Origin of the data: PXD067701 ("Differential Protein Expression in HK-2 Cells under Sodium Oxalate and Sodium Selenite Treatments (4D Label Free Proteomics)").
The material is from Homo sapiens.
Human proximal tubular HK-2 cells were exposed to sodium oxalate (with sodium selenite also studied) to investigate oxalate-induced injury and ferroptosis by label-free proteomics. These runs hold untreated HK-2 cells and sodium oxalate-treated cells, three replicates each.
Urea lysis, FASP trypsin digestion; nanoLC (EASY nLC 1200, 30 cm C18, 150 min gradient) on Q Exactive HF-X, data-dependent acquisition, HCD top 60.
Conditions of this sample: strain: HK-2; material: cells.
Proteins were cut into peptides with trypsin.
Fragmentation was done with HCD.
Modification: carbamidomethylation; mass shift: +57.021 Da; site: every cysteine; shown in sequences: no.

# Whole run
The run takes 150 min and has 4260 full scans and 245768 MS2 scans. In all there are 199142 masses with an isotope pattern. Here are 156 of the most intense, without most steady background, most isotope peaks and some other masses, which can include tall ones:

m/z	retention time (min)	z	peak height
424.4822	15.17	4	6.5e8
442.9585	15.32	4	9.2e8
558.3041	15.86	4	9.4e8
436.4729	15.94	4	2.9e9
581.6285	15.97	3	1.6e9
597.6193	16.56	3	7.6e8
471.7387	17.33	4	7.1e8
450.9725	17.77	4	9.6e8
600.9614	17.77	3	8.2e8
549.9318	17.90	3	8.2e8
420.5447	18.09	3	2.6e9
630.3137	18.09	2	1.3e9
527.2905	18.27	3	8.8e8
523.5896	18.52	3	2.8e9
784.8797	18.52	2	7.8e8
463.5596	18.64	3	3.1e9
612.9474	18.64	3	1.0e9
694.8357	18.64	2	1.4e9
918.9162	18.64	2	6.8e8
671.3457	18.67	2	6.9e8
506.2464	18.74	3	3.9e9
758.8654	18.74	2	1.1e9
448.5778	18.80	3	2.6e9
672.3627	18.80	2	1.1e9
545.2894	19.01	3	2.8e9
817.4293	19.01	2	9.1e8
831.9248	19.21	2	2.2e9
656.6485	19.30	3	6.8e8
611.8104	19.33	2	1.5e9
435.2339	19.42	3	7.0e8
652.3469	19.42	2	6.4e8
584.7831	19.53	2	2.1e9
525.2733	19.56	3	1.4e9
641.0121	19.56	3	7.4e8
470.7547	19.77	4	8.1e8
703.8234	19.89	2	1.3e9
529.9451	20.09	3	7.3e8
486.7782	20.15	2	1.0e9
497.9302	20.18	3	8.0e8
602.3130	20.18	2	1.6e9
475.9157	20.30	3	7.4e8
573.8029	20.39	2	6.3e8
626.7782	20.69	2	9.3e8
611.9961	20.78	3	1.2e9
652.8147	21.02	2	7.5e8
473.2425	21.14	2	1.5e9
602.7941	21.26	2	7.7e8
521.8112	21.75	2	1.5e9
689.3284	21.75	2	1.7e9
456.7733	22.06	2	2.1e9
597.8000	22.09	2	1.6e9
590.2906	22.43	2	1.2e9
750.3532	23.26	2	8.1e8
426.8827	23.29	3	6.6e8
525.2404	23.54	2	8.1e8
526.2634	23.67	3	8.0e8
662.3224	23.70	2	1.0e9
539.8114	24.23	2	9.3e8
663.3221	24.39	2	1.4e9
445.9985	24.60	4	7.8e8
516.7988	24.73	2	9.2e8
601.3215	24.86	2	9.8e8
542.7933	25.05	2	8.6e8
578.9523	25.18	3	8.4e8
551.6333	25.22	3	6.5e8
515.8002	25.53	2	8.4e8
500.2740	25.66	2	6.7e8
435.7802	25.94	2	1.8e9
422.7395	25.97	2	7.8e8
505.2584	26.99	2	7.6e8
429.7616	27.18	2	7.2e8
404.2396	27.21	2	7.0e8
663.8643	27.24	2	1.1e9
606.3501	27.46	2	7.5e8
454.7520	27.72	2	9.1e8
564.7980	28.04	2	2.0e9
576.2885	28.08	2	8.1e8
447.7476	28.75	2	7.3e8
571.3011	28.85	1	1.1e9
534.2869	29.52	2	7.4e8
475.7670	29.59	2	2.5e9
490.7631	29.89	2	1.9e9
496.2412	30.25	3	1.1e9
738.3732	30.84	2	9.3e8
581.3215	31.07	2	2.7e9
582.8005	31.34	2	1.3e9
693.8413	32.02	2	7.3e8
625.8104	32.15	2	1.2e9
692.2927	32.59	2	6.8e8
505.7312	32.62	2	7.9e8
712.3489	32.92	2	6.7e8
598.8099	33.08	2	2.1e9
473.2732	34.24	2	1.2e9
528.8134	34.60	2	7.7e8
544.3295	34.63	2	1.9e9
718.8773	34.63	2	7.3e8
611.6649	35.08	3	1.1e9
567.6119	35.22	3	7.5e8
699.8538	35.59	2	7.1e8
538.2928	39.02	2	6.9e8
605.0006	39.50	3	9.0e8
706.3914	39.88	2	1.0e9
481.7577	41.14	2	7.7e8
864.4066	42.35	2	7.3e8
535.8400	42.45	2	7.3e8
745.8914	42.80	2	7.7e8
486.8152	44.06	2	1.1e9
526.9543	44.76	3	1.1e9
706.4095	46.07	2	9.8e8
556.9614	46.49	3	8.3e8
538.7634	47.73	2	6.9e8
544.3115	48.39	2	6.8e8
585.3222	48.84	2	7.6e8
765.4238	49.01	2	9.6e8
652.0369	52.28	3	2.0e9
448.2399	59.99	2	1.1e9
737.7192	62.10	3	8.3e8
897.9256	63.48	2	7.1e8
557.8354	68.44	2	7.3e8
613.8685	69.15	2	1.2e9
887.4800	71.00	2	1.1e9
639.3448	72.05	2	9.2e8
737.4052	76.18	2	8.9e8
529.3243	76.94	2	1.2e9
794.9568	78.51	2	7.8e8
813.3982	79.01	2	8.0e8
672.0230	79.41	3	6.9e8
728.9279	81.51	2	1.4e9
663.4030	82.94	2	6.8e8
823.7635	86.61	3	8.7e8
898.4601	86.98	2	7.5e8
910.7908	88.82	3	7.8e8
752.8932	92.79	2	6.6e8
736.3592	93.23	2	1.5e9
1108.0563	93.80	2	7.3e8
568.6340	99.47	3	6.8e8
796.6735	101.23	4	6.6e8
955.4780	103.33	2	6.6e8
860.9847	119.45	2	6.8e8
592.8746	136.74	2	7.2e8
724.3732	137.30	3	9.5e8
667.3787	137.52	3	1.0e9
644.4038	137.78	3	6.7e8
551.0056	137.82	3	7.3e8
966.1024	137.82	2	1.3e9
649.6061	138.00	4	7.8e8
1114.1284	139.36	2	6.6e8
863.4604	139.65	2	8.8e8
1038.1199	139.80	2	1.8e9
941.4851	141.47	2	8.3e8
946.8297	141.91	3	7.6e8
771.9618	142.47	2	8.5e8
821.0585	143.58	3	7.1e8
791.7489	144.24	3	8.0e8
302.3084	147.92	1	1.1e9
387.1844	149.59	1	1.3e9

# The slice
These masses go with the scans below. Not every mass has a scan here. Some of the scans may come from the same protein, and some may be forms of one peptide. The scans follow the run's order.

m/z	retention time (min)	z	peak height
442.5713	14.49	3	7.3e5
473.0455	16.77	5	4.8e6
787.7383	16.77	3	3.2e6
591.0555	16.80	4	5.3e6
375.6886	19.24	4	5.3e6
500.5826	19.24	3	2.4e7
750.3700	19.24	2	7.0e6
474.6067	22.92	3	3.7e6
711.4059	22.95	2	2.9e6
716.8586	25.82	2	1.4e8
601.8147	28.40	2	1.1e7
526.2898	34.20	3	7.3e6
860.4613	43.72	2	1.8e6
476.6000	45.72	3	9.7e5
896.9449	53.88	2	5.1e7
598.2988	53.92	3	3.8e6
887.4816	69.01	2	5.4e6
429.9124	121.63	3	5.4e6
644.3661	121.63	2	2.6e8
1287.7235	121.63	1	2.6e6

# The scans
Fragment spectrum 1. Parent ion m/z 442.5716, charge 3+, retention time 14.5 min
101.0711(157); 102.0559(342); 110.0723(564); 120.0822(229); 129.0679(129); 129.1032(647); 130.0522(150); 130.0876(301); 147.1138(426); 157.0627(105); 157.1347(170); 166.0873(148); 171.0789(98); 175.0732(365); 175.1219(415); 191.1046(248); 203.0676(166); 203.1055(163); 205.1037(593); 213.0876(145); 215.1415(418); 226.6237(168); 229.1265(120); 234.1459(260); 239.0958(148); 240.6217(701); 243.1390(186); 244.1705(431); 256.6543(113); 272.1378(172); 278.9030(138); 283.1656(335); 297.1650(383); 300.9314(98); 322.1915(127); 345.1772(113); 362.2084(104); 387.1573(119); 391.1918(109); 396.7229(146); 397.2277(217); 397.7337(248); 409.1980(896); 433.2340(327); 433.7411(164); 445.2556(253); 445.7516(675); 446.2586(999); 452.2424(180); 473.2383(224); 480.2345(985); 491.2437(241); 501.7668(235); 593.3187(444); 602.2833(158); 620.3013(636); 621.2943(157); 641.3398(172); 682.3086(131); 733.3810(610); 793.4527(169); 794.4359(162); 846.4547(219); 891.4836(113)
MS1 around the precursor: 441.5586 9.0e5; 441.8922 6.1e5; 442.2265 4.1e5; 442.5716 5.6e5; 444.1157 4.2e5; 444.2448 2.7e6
Possible sequences:
* RDHALLEEQSK, probability 99%
From: Alpha-actinin-4 (ACTN4, O43707)
Ions assigned: b4 = 480.2345, b3 = 409.1980, b4^2 = 240.6217, y1-18 = 129.1032, y5 = 620.3013, y6 = 733.3810, b3^2 = 205.1037, Imm-H = 110.0723, b5 = 593.3187, y1 = 147.1138, b5^2 = 297.1650, Imm-E = 102.0559, y1-17 = 130.0876, y2 = 234.1459, y4 = 491.2437, y4-18 = 473.2383, y7 = 846.4547, a4 = 452.2424, b2 = 272.1378, y5-18 = 602.2833, Imm-Q = 101.0711, internal HAL = 322.1915, internal EEQ = 387.1573, y3-17 = 345.1772, b3-18 = 391.1918, y3 = 362.2084

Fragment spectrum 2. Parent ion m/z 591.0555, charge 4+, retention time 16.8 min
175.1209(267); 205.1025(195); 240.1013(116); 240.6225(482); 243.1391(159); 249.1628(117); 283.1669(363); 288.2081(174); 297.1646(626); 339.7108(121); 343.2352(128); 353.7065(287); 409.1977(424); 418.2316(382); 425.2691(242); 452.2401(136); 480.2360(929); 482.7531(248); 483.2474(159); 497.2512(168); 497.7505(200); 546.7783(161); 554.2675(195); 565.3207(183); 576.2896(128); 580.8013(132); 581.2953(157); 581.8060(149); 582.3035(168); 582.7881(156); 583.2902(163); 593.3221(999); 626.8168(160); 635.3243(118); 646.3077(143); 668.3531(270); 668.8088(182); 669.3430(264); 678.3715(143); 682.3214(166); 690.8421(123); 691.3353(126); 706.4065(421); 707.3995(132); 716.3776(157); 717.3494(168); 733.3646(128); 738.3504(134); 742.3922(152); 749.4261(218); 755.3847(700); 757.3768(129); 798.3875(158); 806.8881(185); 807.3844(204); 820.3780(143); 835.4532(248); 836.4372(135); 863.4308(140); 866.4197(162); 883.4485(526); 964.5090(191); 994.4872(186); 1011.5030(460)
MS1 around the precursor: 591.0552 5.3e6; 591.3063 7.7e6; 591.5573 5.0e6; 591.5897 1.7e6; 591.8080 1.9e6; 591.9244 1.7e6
Against scan 1, the neutral mass is about 1035.50 Da heavier. Shared peaks include scan 1's b3, b3^2, b4, b4^2, b5 and b5^2.
Possible sequences:
* RDHALLEEQSK(carb)QQSNEHLR, probability 90%
From: Alpha-actinin-4 (ACTN4, O43707)
Ions assigned: b5 = 593.3221, b4 = 480.2360, y6 = 755.3847, b5^2 = 297.1646, y7 = 883.4485, b4^2 = 240.6225, y8 = 1011.5030, b3 = 409.1977, b6 = 706.4065, b7^2 = 418.2316, b6^2 = 353.7065, y5 = 668.3531, y1 = 175.1209, b8^2 = 482.7531, b7 = 835.4532, y3 = 425.2691, y8-17^2 = 497.7505, b3^2 = 205.1025, y8-17 = 994.4872, y2 = 288.2081, y8-18^2 = 497.2512, y9-17^2 = 583.2902, y7-17 = 866.4197, b9^2 = 546.7783, y10-17^2 = 626.8168, b10-18^2 = 581.2953, b16^3 = 646.3077, a4 = 452.2401, b5-17 = 576.2896, y11-17^2 = 690.8421, y10^2 = 635.3243

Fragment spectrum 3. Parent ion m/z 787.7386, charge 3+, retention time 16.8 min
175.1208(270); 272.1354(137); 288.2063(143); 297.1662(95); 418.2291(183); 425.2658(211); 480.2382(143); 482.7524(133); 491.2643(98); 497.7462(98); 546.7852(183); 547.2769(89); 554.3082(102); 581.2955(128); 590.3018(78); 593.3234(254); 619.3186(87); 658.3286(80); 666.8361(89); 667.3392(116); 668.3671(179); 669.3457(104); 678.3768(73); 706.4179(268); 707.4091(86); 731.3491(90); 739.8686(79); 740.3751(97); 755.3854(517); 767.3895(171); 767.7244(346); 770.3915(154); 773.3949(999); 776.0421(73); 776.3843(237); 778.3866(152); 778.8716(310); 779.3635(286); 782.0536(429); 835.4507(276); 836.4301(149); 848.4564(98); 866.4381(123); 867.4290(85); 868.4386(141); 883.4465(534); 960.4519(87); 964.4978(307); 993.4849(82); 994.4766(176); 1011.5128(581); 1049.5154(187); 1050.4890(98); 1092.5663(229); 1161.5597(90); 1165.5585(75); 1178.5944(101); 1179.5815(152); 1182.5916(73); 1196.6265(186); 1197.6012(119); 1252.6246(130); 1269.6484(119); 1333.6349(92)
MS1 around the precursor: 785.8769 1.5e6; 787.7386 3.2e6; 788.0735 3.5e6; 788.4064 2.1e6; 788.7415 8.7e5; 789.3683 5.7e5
The same neutral mass as scan 2, at another charge and at about the same time. Shared peaks include scan 2's b9^2, y1, y2, y3, y5, y6, y7 and y8.
Possible sequences:
* RDHALLEEQSK(carb)QQSNEHLR, probability 90%
From: Alpha-actinin-4 (ACTN4, O43707)
Ions assigned: y8 = 1011.5128, y7 = 883.4465, y6 = 755.3854, precursor-17^3 = 782.0536, b8 = 964.4978, b7 = 835.4507, y1 = 175.1208, b6 = 706.4179, b5 = 593.3234, b9 = 1092.5663, y3 = 425.2658, b7^2 = 418.2291, b9^2 = 546.7852, y5 = 668.3671, y8-17 = 994.4766, b10 = 1179.5815, b4 = 480.2382, y2 = 288.2063, b2 = 272.1354, b8^2 = 482.7524, y10-17 = 1252.6246, b10-18^2 = 581.2955, y7-17 = 866.4381, y10 = 1269.6484, b11-17^2 = 667.3392, y4 = 554.3082, y8-17^2 = 497.7462, b12^2 iso1 = 740.3751, b5^2 = 297.1662, b11-17 = 1333.6349, b12-17^2 = 731.3491, b10-18 = 1161.5597, b11-18^2 = 666.8361, b16-17^2 = 960.4519, y8-18 = 993.4849, b12^2 = 739.8686, b10^2 = 590.3018, y9-17 = 1165.5585, y9 = 1182.5916

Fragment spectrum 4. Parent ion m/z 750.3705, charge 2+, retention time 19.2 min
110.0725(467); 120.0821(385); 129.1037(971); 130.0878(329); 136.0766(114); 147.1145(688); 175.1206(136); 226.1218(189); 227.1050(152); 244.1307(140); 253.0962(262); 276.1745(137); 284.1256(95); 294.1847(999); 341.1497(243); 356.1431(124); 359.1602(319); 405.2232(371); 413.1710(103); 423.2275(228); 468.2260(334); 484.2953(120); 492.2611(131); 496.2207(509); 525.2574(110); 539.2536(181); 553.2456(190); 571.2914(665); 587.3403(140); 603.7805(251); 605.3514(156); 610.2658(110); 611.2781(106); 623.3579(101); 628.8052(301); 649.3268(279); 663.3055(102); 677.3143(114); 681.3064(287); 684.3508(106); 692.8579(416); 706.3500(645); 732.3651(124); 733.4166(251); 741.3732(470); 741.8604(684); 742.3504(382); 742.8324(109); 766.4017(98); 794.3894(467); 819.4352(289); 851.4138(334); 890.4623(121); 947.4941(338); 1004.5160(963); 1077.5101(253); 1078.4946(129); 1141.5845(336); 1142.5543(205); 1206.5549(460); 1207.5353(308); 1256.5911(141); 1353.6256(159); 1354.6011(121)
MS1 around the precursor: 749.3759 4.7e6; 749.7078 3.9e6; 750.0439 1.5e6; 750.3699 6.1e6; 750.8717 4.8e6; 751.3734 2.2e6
Possible sequences:
* DKDHGGALGPEEFK, probability 99%
From: Alpha-actinin-4 (ACTN4, O43707)
Ions assigned: y2 = 294.1847, y1-18 = 129.1037, y10 = 1004.5160, y1 = 147.1145, precursor-17^2 = 741.8604, y11^2 = 571.2914, y6 = 706.3500, b4 = 496.2207, b8 = 794.3894, Imm-H = 110.0725, b12 = 1206.5549, y13^2 = 692.8579, Imm-F = 120.0821, y3-18 = 405.2232, y9 = 947.4941, y11 = 1141.5845, b9 = 851.4138, a4 = 468.2260, y1-17 = 130.0878, b3 = 359.1602, y12^2 = 628.8052, y7 = 819.4352, b7 = 681.3064, y5 = 649.3268, internal DH = 253.0962, b11 = 1077.5101, b12^2 = 603.7805, y3 = 423.2275, b5 = 553.2456, b2-18 = 226.1218, b11^2 = 539.2536, b13 = 1353.6256, b2-17 = 227.1050, b2 = 244.1307, y2-18 = 276.1745, y8 = 890.4623, b13^2 = 677.3143, b6 = 610.2658, internal GPEE = 413.1710, internal GPE = 284.1256

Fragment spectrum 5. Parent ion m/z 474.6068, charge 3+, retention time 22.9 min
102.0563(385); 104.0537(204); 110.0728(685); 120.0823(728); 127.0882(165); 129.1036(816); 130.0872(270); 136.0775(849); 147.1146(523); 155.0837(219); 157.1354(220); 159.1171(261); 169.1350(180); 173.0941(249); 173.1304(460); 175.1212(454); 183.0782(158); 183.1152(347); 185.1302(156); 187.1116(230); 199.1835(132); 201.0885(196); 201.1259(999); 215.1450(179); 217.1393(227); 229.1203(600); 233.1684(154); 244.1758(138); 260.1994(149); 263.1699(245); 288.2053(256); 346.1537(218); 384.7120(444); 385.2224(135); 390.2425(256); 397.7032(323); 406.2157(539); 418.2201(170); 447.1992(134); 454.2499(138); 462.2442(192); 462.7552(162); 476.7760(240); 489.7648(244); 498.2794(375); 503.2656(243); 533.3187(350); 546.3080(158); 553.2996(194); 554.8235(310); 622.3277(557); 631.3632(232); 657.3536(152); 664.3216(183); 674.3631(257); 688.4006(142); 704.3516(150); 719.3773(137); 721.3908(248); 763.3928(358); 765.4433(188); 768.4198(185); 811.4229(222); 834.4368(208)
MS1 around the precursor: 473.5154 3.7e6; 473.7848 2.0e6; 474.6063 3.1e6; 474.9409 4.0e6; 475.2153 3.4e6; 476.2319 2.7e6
Possible sequences:
* EAILAIHK(carb)EAQR, probability 85%
From: Alpha-actinin-4 (ACTN4, O43707)
Ions assigned: Imm-H = 110.0728, y6^2 = 406.2157, y1 = 175.1212, a1 = 102.0563, y8^2 = 498.2794, y6-17^2 = 397.7032, y9^2 = 554.8235, y5 = 674.3631, a2 = 173.0941, y8-17^2 = 489.7648, y4 = 503.2656, y6 = 811.4229, b2 = 201.0885, y7^2 = 462.7552, b2-18 = 183.0782, y9-17^2 = 546.3080, y7-17^2 = 454.2499

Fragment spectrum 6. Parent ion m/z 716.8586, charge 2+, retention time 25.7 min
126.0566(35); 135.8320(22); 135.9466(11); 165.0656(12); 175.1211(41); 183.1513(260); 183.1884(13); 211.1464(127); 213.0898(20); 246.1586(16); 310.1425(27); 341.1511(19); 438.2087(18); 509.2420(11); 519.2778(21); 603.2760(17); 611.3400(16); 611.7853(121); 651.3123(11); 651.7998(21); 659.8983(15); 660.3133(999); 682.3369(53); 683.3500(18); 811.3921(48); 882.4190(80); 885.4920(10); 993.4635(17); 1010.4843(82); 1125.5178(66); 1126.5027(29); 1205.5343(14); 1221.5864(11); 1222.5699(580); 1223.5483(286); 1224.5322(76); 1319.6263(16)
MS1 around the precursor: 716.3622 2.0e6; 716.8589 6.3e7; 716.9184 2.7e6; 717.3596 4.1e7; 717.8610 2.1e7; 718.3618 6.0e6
Possible sequences:
* LPPDQAEYCIAR, probability 99%
From: Alpha-actinin-4 (ACTN4, O43707) (or a close relative)
Ions assigned: y11^2 = 660.3133, y10 = 1222.5699, a2 = 183.1513, b2 = 211.1464, y10^2 = 611.7853, y8 = 1010.4843, y7 = 882.4190, y9 = 1125.5178, y5 = 682.3369, y6 = 811.3921, y1 = 175.1211, internal PPD = 310.1425, y11-17^2 = 651.7998, y4 = 519.2778, internal PD = 213.0898, internal PDQ = 341.1511, y10-17^2 = 603.2760, y8-17 = 993.4635, y2 = 246.1586, y11 = 1319.6263, y10-17 = 1205.5343, internal PPDQA = 509.2420, y11-18^2 = 651.3123

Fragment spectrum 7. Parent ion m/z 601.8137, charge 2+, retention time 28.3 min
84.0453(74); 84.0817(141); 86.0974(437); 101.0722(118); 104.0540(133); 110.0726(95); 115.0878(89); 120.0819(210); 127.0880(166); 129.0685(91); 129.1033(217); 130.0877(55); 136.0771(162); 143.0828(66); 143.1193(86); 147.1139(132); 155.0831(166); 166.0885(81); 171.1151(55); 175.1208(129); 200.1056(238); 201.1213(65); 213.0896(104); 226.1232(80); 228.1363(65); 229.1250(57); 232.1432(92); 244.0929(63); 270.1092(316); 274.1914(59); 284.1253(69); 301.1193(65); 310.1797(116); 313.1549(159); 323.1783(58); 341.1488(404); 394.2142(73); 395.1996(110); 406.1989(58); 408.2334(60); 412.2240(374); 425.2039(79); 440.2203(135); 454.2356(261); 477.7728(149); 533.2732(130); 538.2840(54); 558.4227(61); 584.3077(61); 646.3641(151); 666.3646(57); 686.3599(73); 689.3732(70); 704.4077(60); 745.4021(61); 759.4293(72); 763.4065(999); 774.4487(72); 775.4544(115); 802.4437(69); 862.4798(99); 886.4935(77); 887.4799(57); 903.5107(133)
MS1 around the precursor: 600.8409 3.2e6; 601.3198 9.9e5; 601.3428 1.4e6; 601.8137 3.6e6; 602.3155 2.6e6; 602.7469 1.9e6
Possible sequences:
* GPDAVPGALDYK, probability 99%
From: Alpha-actinin-4 (ACTN4, O43707)
Ions assigned: y7 = 763.4065, Imm-L/I = 86.0974, b4 = 341.1488, a5 = 412.2240, b3 = 270.1092, internal PGALD = 454.2356, y1-18 = 129.1033, b2 = 155.0831, a2 = 127.0880, Imm-Y = 136.0771, a4 = 313.1549, Imm-K-17 = 84.0817, b5 = 440.2203, y1 = 147.1139, y2 = 310.1797, y8 = 862.4798, internal PGA = 226.1232, y3 = 425.2039, internal PDA = 284.1253, y7-18 = 745.4021, y6 = 666.3646, y1-17 = 130.0877, y4 = 538.2840

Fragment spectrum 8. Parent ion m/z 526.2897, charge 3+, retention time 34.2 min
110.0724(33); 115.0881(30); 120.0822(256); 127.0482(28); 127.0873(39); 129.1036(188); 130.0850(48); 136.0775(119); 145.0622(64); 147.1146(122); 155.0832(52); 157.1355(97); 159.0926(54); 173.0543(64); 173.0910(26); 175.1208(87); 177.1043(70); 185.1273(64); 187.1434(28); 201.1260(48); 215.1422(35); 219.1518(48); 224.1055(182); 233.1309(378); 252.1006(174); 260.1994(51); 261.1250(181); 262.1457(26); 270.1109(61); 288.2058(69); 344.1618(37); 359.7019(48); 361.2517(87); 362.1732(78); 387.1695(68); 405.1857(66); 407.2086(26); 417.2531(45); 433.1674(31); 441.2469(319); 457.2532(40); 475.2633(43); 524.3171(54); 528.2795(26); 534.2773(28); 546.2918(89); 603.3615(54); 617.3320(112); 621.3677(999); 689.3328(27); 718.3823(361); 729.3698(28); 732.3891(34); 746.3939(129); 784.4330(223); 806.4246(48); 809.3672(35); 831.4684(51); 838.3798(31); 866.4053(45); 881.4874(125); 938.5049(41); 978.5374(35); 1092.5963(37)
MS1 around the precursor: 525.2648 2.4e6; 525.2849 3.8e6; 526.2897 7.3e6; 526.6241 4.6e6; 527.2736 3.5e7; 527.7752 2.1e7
Possible sequences:
* LAGDKNFITAEELR, probability 99%
From: Alpha-actinin-4 (ACTN4, O43707)
Ions assigned: y6 = 718.3823, Imm-F = 120.0822, b7 = 746.3939, y5 = 617.3320, a2 = 157.1355, y4 = 546.2918, y1 = 175.1208, y2 = 288.2058, b2 = 185.1273, y7 = 831.4684, y3 = 417.2531, y9 = 1092.5963, y8 = 978.5374, y13^2 = 732.3891, b7-17 = 729.3698, y4-18 = 528.2795

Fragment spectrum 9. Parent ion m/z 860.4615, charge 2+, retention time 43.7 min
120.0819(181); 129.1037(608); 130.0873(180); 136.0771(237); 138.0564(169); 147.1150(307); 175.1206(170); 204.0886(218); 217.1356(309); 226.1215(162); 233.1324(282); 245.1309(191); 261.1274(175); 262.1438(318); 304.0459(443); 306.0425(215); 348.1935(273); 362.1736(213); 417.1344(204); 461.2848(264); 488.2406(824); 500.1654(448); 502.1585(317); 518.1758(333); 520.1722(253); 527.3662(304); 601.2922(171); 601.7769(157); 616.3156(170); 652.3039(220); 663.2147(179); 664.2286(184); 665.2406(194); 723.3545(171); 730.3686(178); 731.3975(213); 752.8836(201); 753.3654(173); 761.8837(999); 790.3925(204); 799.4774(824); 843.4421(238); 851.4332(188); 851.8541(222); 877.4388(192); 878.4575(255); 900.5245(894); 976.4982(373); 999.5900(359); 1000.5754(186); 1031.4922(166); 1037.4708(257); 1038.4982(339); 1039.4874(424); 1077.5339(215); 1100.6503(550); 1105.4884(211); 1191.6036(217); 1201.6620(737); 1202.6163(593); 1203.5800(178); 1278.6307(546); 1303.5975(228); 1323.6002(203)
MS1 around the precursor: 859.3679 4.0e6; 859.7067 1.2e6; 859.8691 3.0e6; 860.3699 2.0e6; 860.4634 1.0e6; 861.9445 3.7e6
Possible sequences:
* GSNPYTTVTPQIINSK, probability 99%
From: Alpha-actinin-4 (ACTN4, O43707)
Ions assigned: y8 = 900.5245, y7 = 799.4774, y11 = 1201.6620, y1-18 = 129.1037, y10 = 1100.6503, y9 = 999.5900, y1 = 147.1150, y3 = 348.1935, y4 = 461.2848, Imm-Y = 136.0771, y13^2 = 731.3975, internal PYT = 362.1736, precursor-18^2 = 851.4332, y1-17 = 130.0873

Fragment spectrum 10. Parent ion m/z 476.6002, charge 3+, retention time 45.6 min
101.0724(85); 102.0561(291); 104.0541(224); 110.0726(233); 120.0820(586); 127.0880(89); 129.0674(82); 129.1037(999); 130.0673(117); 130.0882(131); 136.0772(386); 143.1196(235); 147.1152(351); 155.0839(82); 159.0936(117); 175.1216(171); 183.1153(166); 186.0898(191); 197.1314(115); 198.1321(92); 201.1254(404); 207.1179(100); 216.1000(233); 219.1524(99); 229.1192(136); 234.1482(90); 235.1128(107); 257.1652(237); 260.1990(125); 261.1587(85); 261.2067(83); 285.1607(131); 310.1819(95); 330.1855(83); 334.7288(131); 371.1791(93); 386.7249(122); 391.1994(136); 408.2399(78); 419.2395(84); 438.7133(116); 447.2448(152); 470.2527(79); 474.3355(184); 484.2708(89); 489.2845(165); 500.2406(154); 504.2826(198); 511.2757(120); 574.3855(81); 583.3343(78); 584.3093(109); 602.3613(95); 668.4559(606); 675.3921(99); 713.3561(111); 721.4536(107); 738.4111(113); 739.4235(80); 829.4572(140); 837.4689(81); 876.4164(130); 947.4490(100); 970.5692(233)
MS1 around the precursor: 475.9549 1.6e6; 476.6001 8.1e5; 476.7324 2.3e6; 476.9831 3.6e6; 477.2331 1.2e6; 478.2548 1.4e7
Possible sequences:
* SQANVVGPWIQTK, probability 80%
From: Alpha-actinin-4 (ACTN4, O43707), if the peptide is right
Ions assigned: y1-18 = 129.1037, y1 = 147.1152, b2 = 216.1000, b5 = 500.2406, y7 = 829.4572, y1-17 = 130.0882, y6^2 = 386.7249, Imm-W = 159.0936, y5 = 675.3921, Imm-Q = 101.0724

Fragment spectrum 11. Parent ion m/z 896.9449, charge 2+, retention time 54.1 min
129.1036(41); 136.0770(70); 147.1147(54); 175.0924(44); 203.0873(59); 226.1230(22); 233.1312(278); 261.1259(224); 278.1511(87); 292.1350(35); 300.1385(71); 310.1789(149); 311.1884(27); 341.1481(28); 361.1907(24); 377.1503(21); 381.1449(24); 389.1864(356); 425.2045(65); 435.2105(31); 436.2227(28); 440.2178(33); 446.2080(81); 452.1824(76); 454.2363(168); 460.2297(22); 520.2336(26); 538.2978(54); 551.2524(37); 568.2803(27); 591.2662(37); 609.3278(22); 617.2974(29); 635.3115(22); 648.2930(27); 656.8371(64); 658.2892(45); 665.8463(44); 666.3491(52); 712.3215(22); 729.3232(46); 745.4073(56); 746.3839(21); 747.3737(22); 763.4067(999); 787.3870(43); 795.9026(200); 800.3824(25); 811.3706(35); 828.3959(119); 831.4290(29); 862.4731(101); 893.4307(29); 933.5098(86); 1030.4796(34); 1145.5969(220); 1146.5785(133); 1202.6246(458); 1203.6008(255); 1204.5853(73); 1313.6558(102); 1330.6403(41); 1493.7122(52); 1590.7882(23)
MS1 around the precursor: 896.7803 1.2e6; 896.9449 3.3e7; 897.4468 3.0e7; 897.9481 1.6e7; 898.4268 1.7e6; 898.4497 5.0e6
Relative to scan 7, the neutral mass is about 590.26 Da heavier. Shared peaks include that scan's y1, y2, y3, y6, y7 and y8. Moved by the same mass: scan 7's b5 to 1030.4796 (b10 here).
Possible sequences:
* MAPYQGPDAVPGALDYK, probability 99%
From: Alpha-actinin-4 (ACTN4, O43707)
Ions assigned: y7 = 763.4067, y12 = 1202.6246, internal PYQ = 389.1864, internal PY-28 = 233.1312, internal PY = 261.1259, y11 = 1145.5969, y15^2 = 795.9026, internal PGALD = 454.2363, y2 = 310.1789, y13-17 = 1313.6558, y8 = 862.4731, y9 = 933.5098, internal PYQG = 446.2080, b3 = 300.1385, Imm-Y = 136.0770, y3 = 425.2045, y13-18^2 = 656.8371, b2 = 203.0873, y7-18 = 745.4073, y1 = 147.1147, y4 = 538.2978, y14 = 1493.7122, y6 = 666.3491, internal PYQGPD = 658.2892, y13^2 = 665.8463, a2 = 175.0924, y15-17^2 = 787.3870, y1-18 = 129.1036, b5 = 591.2662, b10 = 1030.4796, internal PGALDY = 617.2974, y16^2 = 831.4290, internal GPDA = 341.1481, b6 = 648.2930, y15 = 1590.7882, internal PGA = 226.1230, y14^2 = 747.3737, y5 = 609.3278, y7-17 = 746.3839

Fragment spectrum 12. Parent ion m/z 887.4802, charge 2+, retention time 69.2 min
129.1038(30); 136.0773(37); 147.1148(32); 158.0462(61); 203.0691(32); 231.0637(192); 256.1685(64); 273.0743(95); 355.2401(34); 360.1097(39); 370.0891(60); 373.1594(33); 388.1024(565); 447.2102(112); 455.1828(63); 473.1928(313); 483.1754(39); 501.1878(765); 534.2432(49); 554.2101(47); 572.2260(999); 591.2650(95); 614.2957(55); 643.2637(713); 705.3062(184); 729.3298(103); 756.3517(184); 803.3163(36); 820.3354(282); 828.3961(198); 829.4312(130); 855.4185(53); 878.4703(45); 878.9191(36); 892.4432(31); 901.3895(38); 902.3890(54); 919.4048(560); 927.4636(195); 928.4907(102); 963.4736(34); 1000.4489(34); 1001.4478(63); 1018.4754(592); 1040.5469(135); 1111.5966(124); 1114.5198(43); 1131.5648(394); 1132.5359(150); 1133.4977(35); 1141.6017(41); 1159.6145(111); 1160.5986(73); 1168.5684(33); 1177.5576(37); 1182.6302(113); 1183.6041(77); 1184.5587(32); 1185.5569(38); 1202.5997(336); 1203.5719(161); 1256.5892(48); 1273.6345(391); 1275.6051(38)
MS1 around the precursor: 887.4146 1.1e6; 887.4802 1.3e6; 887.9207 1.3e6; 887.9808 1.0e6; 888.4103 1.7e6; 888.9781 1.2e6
Possible sequences:
* QFASQANVVGPWIQTK, probability 60%
From: Alpha-actinin-4 (ACTN4, O43707), if the peptide is right
Ions assigned: b8-18 = 828.3961, b9-18 = 927.4636, b7-18 = 729.3298, precursor-18^2 = 878.4703, y1 = 147.1148, y1-18 = 129.1038

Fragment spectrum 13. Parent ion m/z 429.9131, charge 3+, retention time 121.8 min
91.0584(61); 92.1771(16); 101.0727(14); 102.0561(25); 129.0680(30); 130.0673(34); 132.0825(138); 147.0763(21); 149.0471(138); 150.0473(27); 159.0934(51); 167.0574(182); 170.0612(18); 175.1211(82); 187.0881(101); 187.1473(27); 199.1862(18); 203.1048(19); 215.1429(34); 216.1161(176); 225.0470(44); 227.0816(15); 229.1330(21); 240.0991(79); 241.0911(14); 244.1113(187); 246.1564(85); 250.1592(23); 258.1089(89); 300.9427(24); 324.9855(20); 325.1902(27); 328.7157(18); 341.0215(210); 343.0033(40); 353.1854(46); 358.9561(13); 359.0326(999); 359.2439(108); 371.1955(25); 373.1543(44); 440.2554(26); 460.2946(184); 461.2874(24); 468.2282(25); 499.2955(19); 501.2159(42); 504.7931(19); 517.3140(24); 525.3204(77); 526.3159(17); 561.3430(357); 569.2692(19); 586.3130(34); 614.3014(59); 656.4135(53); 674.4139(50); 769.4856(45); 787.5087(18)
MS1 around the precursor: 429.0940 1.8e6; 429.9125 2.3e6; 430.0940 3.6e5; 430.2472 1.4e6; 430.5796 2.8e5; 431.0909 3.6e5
Possible sequences:
* GWEQLLTTIAR, probability 99%
From: Alpha-actinin-4 (ACTN4, O43707) (or a close relative)
Ions assigned: y5 = 561.3430, b2 = 244.1113, y4 = 460.2946, a2 = 216.1161, y3 = 359.2439, y2 = 246.1564, y1 = 175.1211, b5 = 614.3014, y6-18 = 656.4135, Imm-W = 159.0934, internal EQL-18 = 353.1854, b3 = 373.1543, b4 = 501.2159, Imm-E = 102.0561, internal EQL = 371.1955, y2-17 = 229.1330, y7 = 787.5087, y6-18^2 = 328.7157, Imm-Q = 101.0727

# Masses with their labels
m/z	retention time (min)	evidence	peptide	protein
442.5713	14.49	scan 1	RDHALLEEQSK	ACTN4
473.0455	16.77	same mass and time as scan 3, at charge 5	RDHALLEEQSK(carb)QQSNEHLR	ACTN4
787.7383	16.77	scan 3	RDHALLEEQSK(carb)QQSNEHLR	ACTN4
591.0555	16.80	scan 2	RDHALLEEQSK(carb)QQSNEHLR	ACTN4
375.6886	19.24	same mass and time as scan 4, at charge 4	DKDHGGALGPEEFK	ACTN4
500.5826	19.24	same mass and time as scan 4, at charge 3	DKDHGGALGPEEFK	ACTN4
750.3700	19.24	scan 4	DKDHGGALGPEEFK	ACTN4
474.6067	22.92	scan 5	EAILAIHK(carb)EAQR	ACTN4
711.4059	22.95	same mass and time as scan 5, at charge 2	EAILAIHK(carb)EAQR	ACTN4
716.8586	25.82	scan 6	LPPDQAEYCIAR	ACTN4 (or a close relative)
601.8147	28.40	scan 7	GPDAVPGALDYK	ACTN4
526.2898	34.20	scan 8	LAGDKNFITAEELR	ACTN4
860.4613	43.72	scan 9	GSNPYTTVTPQIINSK	ACTN4
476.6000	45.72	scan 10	SQANVVGPWIQTK (uncertain)	ACTN4, if the peptide is right
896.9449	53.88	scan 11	MAPYQGPDAVPGALDYK	ACTN4
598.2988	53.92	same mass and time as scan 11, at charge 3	MAPYQGPDAVPGALDYK	ACTN4
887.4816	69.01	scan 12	QFASQANVVGPWIQTK (uncertain)	ACTN4, if the peptide is right
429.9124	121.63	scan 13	GWEQLLTTIAR	ACTN4 (or a close relative)
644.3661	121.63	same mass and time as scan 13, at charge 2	GWEQLLTTIAR	ACTN4 (or a close relative)
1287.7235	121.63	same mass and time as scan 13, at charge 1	GWEQLLTTIAR	ACTN4 (or a close relative)

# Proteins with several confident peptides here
- Scans 1, 2, 3, 4, 5, 6, 7, 8, 9, 11 and 13: 10 peptides of Alpha-actinin-4 (ACTN4, O43707). These scans cover residues 585-596, 607-622, 633-651, 735-745, 778-791, 855-868 and 871-899 of its 911 residues. 2 of the peptides could also come from a close relative. Scans 10 and 12 may belong here too.